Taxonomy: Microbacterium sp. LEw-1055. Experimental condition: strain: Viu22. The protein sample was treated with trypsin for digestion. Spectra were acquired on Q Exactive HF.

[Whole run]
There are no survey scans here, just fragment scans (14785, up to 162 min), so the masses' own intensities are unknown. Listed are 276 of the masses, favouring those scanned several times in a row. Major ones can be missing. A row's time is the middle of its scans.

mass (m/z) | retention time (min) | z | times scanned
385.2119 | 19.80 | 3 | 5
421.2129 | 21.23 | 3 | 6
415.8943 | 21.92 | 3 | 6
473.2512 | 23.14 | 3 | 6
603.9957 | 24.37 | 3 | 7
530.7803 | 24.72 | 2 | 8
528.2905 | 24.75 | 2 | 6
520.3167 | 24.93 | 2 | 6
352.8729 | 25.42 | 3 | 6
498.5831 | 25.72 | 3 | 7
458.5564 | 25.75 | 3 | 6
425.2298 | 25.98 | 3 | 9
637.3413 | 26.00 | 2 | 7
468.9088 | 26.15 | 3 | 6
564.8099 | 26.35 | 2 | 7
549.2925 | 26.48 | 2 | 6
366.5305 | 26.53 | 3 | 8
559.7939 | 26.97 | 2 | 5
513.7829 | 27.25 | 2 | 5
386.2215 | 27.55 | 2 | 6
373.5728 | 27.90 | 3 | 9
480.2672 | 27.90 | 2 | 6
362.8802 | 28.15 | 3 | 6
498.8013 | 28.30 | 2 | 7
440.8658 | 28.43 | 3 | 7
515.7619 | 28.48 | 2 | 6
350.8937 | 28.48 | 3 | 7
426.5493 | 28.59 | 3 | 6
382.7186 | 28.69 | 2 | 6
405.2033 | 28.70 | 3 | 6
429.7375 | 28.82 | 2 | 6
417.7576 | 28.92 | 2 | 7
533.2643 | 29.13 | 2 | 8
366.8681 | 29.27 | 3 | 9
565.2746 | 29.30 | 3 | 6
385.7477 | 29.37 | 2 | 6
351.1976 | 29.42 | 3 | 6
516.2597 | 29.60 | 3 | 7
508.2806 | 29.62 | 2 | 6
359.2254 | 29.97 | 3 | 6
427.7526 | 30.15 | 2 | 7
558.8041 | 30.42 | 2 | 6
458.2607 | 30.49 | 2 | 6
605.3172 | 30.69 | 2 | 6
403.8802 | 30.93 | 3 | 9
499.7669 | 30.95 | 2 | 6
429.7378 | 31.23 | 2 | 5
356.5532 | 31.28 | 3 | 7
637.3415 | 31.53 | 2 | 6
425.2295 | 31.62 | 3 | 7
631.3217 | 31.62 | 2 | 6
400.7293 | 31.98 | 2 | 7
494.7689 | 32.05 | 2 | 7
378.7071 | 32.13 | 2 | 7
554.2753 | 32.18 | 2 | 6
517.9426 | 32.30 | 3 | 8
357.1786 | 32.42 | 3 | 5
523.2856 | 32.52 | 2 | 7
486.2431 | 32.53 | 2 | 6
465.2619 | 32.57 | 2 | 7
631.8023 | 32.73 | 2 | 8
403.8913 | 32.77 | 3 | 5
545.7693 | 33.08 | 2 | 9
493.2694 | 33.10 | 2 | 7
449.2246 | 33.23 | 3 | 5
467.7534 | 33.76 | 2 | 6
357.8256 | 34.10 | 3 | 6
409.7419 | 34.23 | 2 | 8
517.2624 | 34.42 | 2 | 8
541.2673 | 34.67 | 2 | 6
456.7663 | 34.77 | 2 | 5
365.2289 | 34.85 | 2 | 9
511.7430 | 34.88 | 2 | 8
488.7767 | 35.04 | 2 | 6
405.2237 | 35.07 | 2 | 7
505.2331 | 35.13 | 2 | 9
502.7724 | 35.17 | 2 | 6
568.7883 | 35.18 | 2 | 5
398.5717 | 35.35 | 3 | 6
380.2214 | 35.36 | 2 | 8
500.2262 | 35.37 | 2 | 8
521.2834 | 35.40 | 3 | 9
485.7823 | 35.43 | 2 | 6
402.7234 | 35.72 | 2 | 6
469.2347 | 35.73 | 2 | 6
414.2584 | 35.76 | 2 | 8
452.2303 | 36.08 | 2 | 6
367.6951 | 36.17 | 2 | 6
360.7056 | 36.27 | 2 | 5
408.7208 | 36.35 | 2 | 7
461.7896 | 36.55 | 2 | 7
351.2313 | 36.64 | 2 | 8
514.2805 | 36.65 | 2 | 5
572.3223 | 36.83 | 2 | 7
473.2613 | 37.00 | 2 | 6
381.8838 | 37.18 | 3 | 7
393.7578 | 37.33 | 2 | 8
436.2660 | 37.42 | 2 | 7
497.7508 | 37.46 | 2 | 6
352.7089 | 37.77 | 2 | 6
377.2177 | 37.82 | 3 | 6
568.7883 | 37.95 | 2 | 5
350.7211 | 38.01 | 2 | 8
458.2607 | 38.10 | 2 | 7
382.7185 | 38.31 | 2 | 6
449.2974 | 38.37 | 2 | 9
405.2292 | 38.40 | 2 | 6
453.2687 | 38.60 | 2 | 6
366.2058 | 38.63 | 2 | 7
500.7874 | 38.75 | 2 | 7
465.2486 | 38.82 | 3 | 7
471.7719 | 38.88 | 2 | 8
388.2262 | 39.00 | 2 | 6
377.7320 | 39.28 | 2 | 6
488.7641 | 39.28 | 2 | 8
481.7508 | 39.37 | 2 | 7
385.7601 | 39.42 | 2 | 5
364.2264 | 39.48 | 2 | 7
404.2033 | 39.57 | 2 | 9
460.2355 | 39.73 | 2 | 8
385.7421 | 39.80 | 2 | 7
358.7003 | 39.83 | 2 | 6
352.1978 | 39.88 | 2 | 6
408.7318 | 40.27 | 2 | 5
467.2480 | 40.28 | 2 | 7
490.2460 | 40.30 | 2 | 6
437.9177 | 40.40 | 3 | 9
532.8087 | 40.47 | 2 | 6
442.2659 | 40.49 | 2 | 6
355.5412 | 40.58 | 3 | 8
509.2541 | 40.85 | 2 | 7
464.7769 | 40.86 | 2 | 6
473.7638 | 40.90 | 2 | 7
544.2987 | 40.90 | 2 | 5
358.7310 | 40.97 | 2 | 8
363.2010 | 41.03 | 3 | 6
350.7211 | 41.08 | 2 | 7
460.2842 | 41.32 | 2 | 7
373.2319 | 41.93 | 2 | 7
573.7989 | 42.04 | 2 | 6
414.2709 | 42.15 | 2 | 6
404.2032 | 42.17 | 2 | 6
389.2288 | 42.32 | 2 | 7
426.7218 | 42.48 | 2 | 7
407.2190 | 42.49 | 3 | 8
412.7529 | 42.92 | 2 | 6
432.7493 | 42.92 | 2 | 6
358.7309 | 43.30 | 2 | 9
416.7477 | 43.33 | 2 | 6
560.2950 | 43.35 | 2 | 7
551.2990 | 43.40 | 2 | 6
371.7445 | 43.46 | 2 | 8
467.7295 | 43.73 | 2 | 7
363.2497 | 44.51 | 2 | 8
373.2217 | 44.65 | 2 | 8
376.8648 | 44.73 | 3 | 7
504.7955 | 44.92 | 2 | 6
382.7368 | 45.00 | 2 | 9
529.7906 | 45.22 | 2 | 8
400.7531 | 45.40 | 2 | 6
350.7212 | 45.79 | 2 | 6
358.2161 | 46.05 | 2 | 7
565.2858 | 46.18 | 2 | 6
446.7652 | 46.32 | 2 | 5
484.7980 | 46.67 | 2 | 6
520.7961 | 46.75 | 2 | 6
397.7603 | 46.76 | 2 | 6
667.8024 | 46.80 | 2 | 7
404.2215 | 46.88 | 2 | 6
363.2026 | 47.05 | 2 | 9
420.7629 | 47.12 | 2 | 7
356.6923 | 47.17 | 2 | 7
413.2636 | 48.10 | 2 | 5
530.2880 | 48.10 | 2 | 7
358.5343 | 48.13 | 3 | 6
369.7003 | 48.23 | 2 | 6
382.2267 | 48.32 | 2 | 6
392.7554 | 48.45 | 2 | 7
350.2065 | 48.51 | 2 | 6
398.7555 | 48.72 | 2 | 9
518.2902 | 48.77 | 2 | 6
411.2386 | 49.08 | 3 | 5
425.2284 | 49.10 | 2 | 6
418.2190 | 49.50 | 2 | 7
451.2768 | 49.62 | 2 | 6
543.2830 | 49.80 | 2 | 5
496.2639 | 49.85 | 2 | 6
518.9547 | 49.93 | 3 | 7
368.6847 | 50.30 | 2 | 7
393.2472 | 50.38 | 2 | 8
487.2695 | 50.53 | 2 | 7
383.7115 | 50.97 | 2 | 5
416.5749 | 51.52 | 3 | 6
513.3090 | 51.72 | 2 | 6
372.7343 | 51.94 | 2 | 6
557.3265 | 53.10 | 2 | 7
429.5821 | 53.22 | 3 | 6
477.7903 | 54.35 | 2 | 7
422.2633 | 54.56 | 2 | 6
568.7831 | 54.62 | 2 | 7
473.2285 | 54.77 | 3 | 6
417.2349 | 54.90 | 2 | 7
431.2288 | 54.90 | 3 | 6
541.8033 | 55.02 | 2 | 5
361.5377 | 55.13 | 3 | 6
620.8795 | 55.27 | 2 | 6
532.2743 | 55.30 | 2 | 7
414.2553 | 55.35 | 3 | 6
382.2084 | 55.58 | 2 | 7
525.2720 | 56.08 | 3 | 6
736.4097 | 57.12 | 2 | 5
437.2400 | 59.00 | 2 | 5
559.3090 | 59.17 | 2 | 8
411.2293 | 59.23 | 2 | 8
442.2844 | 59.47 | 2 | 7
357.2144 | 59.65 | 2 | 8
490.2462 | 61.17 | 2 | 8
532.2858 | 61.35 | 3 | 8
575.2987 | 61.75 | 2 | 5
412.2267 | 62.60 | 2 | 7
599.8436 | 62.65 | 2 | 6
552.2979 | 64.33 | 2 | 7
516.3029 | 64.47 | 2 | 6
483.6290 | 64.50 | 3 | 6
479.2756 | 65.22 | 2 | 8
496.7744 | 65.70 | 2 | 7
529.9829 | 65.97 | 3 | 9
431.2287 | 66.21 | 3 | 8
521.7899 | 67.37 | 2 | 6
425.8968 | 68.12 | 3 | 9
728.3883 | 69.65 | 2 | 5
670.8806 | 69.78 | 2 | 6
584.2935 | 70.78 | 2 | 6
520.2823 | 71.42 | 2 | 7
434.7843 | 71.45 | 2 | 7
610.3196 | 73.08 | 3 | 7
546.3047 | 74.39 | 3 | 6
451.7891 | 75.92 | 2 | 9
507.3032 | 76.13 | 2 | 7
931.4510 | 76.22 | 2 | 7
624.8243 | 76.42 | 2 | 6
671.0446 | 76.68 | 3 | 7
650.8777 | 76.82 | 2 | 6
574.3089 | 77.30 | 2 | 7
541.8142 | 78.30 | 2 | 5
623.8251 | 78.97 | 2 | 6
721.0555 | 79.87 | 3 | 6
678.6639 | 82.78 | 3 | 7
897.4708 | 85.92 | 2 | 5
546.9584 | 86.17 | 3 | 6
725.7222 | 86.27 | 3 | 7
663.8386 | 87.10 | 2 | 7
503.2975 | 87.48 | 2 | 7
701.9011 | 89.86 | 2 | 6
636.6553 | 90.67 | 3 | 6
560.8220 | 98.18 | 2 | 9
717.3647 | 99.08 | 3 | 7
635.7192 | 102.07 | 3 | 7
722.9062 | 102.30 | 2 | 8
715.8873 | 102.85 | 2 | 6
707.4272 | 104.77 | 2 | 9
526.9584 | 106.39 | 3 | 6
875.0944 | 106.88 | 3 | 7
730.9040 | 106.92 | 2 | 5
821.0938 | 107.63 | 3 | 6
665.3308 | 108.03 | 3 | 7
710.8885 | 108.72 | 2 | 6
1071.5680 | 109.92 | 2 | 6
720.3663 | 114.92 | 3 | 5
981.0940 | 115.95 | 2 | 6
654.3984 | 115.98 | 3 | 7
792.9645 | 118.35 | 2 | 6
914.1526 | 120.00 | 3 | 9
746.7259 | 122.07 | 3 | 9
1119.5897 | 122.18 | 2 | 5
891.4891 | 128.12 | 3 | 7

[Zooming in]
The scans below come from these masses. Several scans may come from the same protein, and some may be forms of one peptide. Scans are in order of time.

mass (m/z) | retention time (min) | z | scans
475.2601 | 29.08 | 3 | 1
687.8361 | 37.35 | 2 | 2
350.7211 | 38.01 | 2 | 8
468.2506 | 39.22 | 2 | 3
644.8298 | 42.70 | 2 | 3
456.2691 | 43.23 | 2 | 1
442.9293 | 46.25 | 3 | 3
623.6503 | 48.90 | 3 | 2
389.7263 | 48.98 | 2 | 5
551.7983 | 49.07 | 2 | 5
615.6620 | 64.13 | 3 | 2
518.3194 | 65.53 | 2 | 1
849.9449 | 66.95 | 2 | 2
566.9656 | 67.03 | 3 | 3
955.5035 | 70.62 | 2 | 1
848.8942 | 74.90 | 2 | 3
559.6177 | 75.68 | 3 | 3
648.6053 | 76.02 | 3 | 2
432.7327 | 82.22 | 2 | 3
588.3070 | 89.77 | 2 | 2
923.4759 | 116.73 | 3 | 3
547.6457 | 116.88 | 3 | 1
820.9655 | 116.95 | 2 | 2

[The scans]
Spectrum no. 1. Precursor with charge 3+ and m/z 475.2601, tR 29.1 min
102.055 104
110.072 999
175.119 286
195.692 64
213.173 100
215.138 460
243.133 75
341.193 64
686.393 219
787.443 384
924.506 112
Explained peaks:
| m/z | ion |
|---|---|
| 175.119 | y1 +R |
| 686.393 | y6 |
| 787.443 | y7 +T |
| 924.506 | y8 +H |
| 243.133 | b2 +LE |
| 215.138 | a2 |
| 102.055 | immonium E |
| 110.072 | immonium H |
Candidates:
1. LEGTVHTAAQQIR (0.90)

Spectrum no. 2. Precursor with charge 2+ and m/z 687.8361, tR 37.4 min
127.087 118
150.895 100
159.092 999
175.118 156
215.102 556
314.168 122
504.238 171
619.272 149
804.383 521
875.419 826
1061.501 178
Explained peaks:
| m/z | ion |
|---|---|
| 175.118 | y1 +R |
| 504.238 | y4 +EAE |
| 619.272 | y5 +D |
| 804.383 | y7 +GK |
| 875.419 | y8 +A |
| 1061.501 | y9 +W |
| 215.102 | b2 +VD |
| 314.168 | b3 +V |
| 159.092 | immonium W |
Candidates:
1. VDVWAGKDEAER (0.99)

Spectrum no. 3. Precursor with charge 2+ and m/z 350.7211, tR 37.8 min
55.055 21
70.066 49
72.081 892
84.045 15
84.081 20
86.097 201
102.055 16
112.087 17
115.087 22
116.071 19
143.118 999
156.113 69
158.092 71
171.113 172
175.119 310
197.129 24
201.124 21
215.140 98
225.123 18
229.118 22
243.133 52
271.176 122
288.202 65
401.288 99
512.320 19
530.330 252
Explained peaks: no ion series assigned
Candidates: no peptide assigned

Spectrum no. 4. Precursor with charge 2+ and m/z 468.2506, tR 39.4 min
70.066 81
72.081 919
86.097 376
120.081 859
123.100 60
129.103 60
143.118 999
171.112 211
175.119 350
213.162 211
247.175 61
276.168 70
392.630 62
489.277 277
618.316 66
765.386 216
Explained peaks:
| m/z | ion |
|---|---|
| 175.119 | y1 +R |
| 276.168 | y2 +T |
| 489.277 | y4 +NV |
| 618.316 | y5 +E |
| 765.386 | y6 +F |
| 171.112 | b2 +AV |
| 143.118 | a2 |
| 72.081 | immonium V |
| 120.081 | immonium F |
Candidates:
1. AVFENVTR (0.99)
Source protein: LemA family protein (DC432_12365, A0A2T7W7T3, Microbacterium testaceum)

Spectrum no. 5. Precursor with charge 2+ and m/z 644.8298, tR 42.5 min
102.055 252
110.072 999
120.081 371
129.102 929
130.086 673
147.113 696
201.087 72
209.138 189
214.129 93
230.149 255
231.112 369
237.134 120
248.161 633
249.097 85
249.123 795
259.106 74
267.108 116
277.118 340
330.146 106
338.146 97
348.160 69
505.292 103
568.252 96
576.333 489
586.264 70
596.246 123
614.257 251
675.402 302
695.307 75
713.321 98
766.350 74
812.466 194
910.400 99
Explained peaks:
| m/z | ion |
|---|---|
| 147.113 | y1 +K |
| 248.161 | y2 +T |
| 505.292 | y5 +GSL |
| 576.333 | y6 +A |
| 675.402 | y7 +V |
| 812.466 | y8 +H |
| 277.118 | b2 +EF |
| 348.160 | b3 +A |
| 614.257 | b5 +EH |
| 713.321 | b6 +V |
| 129.102 | y1-H2O |
| 130.086 | y1-NH3 |
| 230.149 | y2-H2O |
| 259.106 | b2-H2O |
| 330.146 | b3-H2O |
| 596.246 | b5-H2O |
| 695.307 | b6-H2O |
| 766.350 | b7-H2O |
| 910.400 | b9-H2O |
| 102.055 | a1 |
| 249.123 | a2 |
| 586.264 | a5 |
| 201.087 | internal-AE |
| 209.138 | internal-HV-CO |
| 237.134 | internal-HV |
| 249.097 | internal-EH-H2O |
| 267.108 | internal-EH |
| 338.146 | internal-AEH |
| 110.072 | immonium H |
| 120.081 | immonium F |
Candidates:
1. EFAEHVAGSLTK (0.99)
Source protein: Single-stranded DNA-binding protein (MTE01_19330, A0A4Y3QNA6, Microbacterium testaceum)

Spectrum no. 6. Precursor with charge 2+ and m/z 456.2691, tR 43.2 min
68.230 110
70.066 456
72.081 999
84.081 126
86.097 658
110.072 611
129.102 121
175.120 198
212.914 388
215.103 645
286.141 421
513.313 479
Explained peaks:
| m/z | ion |
|---|---|
| 175.120 | y1 +R |
| 513.313 | y5 |
| 215.103 | b2 +VD |
| 286.141 | b3 +A |
| 70.066 | immonium P |
| 72.081 | immonium V |
| 86.097 | immonium L/I |
Candidates:
1. VDALPVAAR (0.99)

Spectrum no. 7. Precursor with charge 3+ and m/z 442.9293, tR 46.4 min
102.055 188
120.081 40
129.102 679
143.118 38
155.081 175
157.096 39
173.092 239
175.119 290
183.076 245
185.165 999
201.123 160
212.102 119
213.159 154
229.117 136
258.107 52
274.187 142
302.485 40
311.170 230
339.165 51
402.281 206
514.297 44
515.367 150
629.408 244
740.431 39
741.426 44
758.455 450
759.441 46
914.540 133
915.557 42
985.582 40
Explained peaks:
| m/z | ion |
|---|---|
| 175.119 | y1 +R |
| 274.187 | y2 +V |
| 402.281 | y3 +K |
| 515.367 | y4 +I |
| 629.408 | y5 +N |
| 758.455 | y6 +E |
| 914.540 | y8 +GV |
| 985.582 | y9 +A |
| 213.159 | b2 +LV |
| 741.426 | y6-NH3 |
| 185.165 | a2 |
| 129.102 | internal-GV-CO |
| 157.096 | internal-GV |
| 201.123 | internal-VE-CO |
| 229.117 | internal-VE |
| 258.107 | internal-EAG |
| 102.055 | immonium E |
Candidates:
1. LVEAGVENIKVR (0.99)

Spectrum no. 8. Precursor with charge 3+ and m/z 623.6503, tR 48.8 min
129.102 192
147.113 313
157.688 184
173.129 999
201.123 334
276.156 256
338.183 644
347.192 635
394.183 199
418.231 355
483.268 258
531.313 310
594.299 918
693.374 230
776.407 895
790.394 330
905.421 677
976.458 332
Explained peaks:
| m/z | ion |
|---|---|
| 147.113 | y1 +K |
| 276.156 | y2 +E |
| 347.192 | y3 +A |
| 418.231 | y4 +A |
| 531.313 | y5 +L |
| 790.394 | y8 +GSD |
| 905.421 | y9 +D |
| 976.458 | y10 +A |
| 201.123 | b2 +SI |
| 338.183 | b3 +H |
| 594.299 | b6 +AGQ |
| 693.374 | b7 +V |
| 129.102 | y1-H2O |
| 776.407 | b8-H2O |
| 173.129 | a2 |
| 394.183 | internal-HAGQ |
Candidates:
1. SIHAGQVTVADGSDLAAEK (0.99)

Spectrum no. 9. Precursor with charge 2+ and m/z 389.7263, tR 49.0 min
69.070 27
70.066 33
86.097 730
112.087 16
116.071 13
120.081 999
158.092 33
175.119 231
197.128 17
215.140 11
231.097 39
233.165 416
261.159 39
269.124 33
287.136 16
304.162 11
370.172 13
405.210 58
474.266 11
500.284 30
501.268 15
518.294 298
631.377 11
Explained peaks: no ion series assigned
Candidates: unidentified

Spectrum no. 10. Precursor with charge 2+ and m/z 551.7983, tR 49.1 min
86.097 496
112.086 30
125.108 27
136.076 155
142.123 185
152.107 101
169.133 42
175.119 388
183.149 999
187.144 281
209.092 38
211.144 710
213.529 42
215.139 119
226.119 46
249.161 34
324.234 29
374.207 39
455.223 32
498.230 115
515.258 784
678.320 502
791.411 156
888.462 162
Explained peaks:
| m/z | ion |
|---|---|
| 175.119 | y1 +R |
| 515.258 | y4 +PQD |
| 678.320 | y5 +Y |
| 791.411 | y6 +L |
| 888.462 | y7 +P |
| 215.139 | b2 +LT |
| 498.230 | y4-NH3 |
| 187.144 | a2 |
| 183.149 | internal-PL-CO |
| 211.144 | internal-PL |
| 226.119 | internal-PQ |
| 374.207 | internal-PLY |
| 86.097 | immonium L/I |
| 112.086 | immonium R-NH3 |
| 136.076 | immonium Y |
Candidates:
1. LTPLYPQDR (0.99)

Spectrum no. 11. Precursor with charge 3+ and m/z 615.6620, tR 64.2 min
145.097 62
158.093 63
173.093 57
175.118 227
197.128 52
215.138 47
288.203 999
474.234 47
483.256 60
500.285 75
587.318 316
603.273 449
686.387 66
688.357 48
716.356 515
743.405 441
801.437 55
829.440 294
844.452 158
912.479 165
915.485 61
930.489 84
Explained peaks:
| m/z | ion |
|---|---|
| 175.118 | y1 +R |
| 288.203 | y2 +L |
| 500.285 | y4 +PD |
| 587.318 | y5 +S |
| 686.387 | y6 +V |
| 743.405 | y7 +G |
| 844.452 | y8 +T |
| 915.485 | y9 +A |
| 474.234 | b4 |
| 603.273 | b5 +E |
| 716.356 | b6 +I |
| 829.440 | b7 +L |
| 930.489 | b8 +T |
| 158.093 | y1-NH3 |
| 483.256 | y4-NH3 |
| 912.479 | b8-H2O |
| 688.357 | a6 |
| 145.097 | internal-TA-CO |
| 173.093 | internal-TA |
| 197.128 | internal-LT-H2O |
| 215.138 | internal-LT |
Candidates:
1. TRSEEILTATGVSPDLR (0.99)

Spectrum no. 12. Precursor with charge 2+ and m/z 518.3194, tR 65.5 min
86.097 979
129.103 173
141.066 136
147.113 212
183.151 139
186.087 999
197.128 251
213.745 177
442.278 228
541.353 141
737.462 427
Explained peaks:
| m/z | ion |
|---|---|
| 442.278 | y4 |
| 541.353 | y5 +V |
| 737.462 | y7 +PV |
| 186.087 | b2 +AN |
| 197.128 | internal-PV |
| 86.097 | immonium L/I |
Candidates:
1. ANLPVVPIGR (0.90)

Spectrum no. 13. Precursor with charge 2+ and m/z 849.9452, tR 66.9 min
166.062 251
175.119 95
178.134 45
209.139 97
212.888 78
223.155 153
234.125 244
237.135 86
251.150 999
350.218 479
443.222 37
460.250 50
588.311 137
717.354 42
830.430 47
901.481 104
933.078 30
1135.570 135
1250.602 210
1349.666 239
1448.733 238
Explained peaks:
| m/z | ion |
|---|---|
| 175.119 | y1 +R |
| 460.250 | y4 +PST |
| 588.311 | y6 +GA |
| 717.354 | y7 +E |
| 830.430 | y8 +I |
| 901.481 | y9 +A |
| 1135.570 | y11 +SF |
| 1250.602 | y12 +D |
| 1349.666 | y13 +V |
| 1448.733 | y14 +V |
| 251.150 | b2 +LH |
| 350.218 | b3 +V |
| 443.222 | y4-NH3 |
| 223.155 | a2 |
| 209.139 | internal-HV-CO |
| 237.135 | internal-HV |
Candidates:
1. LHVVDSFAIEGAPSTR (0.99)

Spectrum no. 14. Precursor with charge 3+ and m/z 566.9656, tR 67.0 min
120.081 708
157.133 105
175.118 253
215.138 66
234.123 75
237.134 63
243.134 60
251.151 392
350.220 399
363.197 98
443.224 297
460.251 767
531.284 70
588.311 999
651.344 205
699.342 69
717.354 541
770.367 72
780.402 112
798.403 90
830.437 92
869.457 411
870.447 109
Same neutral mass as scan 13, at another charge and at about the same time. Recurring here: that scan's b2, b3, y1, y4, y6, y7 and y8.
Explained peaks:
| m/z | ion |
|---|---|
| 175.118 | y1 +R |
| 363.197 | y3 +ST |
| 460.251 | y4 +P |
| 531.284 | y5 +A |
| 588.311 | y6 +G |
| 717.354 | y7 +E |
| 830.437 | y8 +I |
| 251.151 | b2 +LH |
| 350.220 | b3 +V |
| 651.344 | b6 +VDS |
| 798.403 | b7 +F |
| 869.457 | b8 +A |
| 443.224 | y4-NH3 |
| 699.342 | y7-H2O |
| 780.402 | b7-H2O |
| 215.138 | internal-IE-CO |
| 237.134 | internal-HV |
| 243.134 | internal-IE |
| 120.081 | immonium F |
Candidates:
1. LHVVDSFAIEGAPSTR (0.99)

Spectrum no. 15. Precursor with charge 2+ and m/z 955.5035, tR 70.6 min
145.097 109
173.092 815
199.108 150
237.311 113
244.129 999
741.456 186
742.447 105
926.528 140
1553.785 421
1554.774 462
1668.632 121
Explained peaks:
| m/z | ion |
|---|---|
| 741.456 | y7 |
| 926.528 | y9 +GQ |
| 1553.785 | y15 |
| 173.092 | b2 +TA |
| 244.129 | b3 +A |
| 145.097 | a2 |
Candidates:
1. TAAIPGTDEQGQPAILATR (0.90)

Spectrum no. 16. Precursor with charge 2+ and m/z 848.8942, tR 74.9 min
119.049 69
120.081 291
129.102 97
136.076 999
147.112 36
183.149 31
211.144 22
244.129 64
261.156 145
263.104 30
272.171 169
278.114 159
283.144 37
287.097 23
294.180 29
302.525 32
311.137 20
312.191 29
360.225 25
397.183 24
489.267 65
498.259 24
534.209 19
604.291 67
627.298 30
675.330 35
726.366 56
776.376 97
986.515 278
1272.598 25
Explained peaks:
| m/z | ion |
|---|---|
| 147.112 | y1 +K |
| 261.156 | y2 +N |
| 360.225 | y3 +V |
| 489.267 | y4 +E |
| 604.291 | y5 +D |
| 675.330 | y6 +A |
| 776.376 | y7 +T |
| 986.515 | y9 +PL |
| 1272.598 | y12 +DGN |
| 278.114 | b3 +GGY |
| 129.102 | y1-H2O |
| 244.129 | y2-NH3 |
| 183.149 | internal-PL-CO |
| 211.144 | internal-PL |
| 263.104 | internal-FD |
| 283.144 | internal-YF-CO |
| 287.097 | internal-DGN |
| 294.180 | internal-PLT-H2O |
| 311.137 | internal-YF |
| 312.191 | internal-PLT |
| 498.259 | internal-PLTAD |
| 627.298 | internal-PLTADE |
| 120.081 | immonium F |
| 136.076 | immonium Y |
Candidates:
1. GGYFDGNPLTADEVNK (0.99)

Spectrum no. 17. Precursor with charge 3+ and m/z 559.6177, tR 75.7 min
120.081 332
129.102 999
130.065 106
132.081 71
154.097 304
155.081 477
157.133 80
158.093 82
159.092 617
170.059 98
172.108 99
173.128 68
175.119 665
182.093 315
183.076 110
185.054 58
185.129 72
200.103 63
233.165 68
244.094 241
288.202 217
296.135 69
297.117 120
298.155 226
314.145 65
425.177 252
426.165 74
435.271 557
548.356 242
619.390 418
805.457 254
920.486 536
Explained peaks:
| m/z | ion |
|---|---|
| 175.119 | y1 +R |
| 288.202 | y2 +L |
| 435.271 | y3 +F |
| 548.356 | y4 +L |
| 619.390 | y5 +A |
| 805.457 | y7 +GE |
| 920.486 | y8 +D |
| 200.103 | b2 +QA |
| 314.145 | b3 +N |
| 158.093 | y1-NH3 |
| 182.093 | b2-H2O |
| 183.076 | b2-NH3 |
| 296.135 | b3-H2O |
| 297.117 | b3-NH3 |
| 425.177 | b4-H2O |
| 426.165 | b4-NH3 |
| 172.108 | a2 |
| 157.133 | internal-AL-CO |
| 185.129 | internal-AL |
| 244.094 | internal-NE |
| 120.081 | immonium F |
| 159.092 | immonium W |
Candidates:
1. QANEWKDGEALFLR (0.99)
Source protein: Single-stranded DNA-binding protein (MTE01_19330, A0A4Y3QNA6, Microbacterium testaceum)

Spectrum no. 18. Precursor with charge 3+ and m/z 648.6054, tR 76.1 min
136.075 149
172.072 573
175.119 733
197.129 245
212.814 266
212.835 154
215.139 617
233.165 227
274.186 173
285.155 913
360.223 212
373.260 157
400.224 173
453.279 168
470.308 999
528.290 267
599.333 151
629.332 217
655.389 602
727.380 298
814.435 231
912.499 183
Explained peaks: no ion series assigned
Candidates: unidentified

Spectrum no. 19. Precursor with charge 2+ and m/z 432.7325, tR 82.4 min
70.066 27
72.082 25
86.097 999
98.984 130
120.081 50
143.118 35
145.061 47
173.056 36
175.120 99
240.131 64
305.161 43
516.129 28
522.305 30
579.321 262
Explained peaks:
| m/z | ion |
|---|---|
| 175.120 | y1 +R |
| 522.305 | y4 +SLF |
| 579.321 | y5 +G |
| 173.056 | b2 +DG |
| 305.161 | y2-NH3 |
| 145.061 | a2 |
| 86.097 | immonium L/I |
| 120.081 | immonium F |
Candidates:
1. DGLGSLFR (0.99)

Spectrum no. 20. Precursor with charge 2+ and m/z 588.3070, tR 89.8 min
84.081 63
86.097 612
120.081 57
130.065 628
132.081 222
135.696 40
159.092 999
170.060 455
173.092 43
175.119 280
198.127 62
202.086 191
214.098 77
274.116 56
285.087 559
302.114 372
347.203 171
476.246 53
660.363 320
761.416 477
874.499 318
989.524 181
Explained peaks:
| m/z | ion |
|---|---|
| 175.119 | y1 +R |
| 347.203 | y3 +TA |
| 476.246 | y4 +E |
| 660.363 | y6 +AL |
| 761.416 | y7 +T |
| 874.499 | y8 +L |
| 989.524 | y9 +D |
| 302.114 | b2 +WD |
| 274.116 | a2 |
| 173.092 | internal-TA |
| 86.097 | immonium L/I |
| 159.092 | immonium W |
Candidates:
1. WDLTALETAR (0.99)

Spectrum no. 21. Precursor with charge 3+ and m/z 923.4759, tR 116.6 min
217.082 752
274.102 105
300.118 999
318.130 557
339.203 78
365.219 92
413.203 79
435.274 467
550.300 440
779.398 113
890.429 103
Explained peaks:
| m/z | ion |
|---|---|
| 435.274 | y3 +LFR |
| 550.300 | y4 +D |
| 890.429 | y7 +PQD |
| 217.082 | b2 +TD |
| 318.130 | b3 +T |
| 300.118 | b3-H2O |
| 413.203 | b4-H2O |
| 339.203 | internal-PGLA |
| 365.219 | internal-LPPG |
Candidates:
1. TDTLPPGLALDDLSAEIRPQDDLFR (0.60)
2. anything else (0.40)

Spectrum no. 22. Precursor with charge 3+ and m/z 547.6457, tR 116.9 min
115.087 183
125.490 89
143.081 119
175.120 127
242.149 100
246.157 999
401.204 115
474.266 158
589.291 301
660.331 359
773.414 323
Explained peaks:
| m/z | ion |
|---|---|
| 175.120 | y1 +R |
| 246.157 | y2 +A |
| 474.266 | y4 +LD |
| 589.291 | y5 +D |
| 660.331 | y6 +A |
| 773.414 | y7 +L |
| 143.081 | b2 +AA |
| 242.149 | b3 +V |
| 115.087 | a2 |
| 401.204 | internal-LSEA |
Candidates:
1. AAVLSEALLLADLDAR (0.99)

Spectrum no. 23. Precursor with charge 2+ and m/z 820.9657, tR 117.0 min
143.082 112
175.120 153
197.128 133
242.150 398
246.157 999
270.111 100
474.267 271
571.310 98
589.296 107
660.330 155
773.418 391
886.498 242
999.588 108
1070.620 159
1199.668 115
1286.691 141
Same neutral mass as scan 22, at another charge and at about the same time. Recurring here: scan 22's b2, b3, y1, y2, y4, y5, y6 and y7.
Explained peaks:
| m/z | ion |
|---|---|
| 175.120 | y1 +R |
| 246.157 | y2 +A |
| 474.267 | y4 +LD |
| 589.296 | y5 +D |
| 660.330 | y6 +A |
| 773.418 | y7 +L |
| 886.498 | y8 +L |
| 999.588 | y9 +L |
| 1070.620 | y10 +A |
| 1199.668 | y11 +E |
| 1286.691 | y12 +S |
| 143.082 | b2 +AA |
| 242.150 | b3 +V |
| 571.310 | b6 +LSE |
Candidates:
1. AAVLSEALLLADLDAR (0.99)

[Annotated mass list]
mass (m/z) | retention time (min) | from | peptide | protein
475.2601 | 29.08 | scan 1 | LEGTVHTAAQQIR | -
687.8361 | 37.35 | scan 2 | VDVWAGKDEAER | -
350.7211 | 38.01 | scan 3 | not assigned | -
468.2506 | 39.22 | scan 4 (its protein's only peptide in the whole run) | AVFENVTR | LemA family protein (A0A2T7W7T3) (rests on one peptide)
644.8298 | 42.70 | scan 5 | EFAEHVAGSLTK | Single-stranded DNA-binding protein (A0A4Y3QNA6)
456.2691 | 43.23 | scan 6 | VDALPVAAR | -
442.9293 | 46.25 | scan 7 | LVEAGVENIKVR | -
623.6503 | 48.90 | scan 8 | SIHAGQVTVADGSDLAAEK | -
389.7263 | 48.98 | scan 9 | not assigned | -
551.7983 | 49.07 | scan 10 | LTPLYPQDR | -
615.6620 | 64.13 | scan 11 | TRSEEILTATGVSPDLR | -
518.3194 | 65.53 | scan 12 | ANLPVVPIGR | -
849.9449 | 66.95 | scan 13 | LHVVDSFAIEGAPSTR | -
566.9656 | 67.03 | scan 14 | LHVVDSFAIEGAPSTR | -
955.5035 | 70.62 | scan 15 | TAAIPGTDEQGQPAILATR | -
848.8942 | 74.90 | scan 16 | GGYFDGNPLTADEVNK | -
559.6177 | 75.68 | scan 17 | QANEWKDGEALFLR | Single-stranded DNA-binding protein (A0A4Y3QNA6)
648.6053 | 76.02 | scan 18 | not assigned | -
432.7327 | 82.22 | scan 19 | DGLGSLFR | -
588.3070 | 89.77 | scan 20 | WDLTALETAR | -
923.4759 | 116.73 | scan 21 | TDTLPPGLALDDLSAEIRPQDDLFR (uncertain) | -
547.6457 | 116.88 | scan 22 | AAVLSEALLLADLDAR | -
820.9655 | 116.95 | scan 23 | AAVLSEALLLADLDAR | -

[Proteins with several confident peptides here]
- Scans 5 and 17: 2 peptides of Single-stranded DNA-binding protein (MTE01_19330, A0A4Y3QNA6, Microbacterium testaceum). These scans cover residues 43-56 and 62-73 of its 174 residues.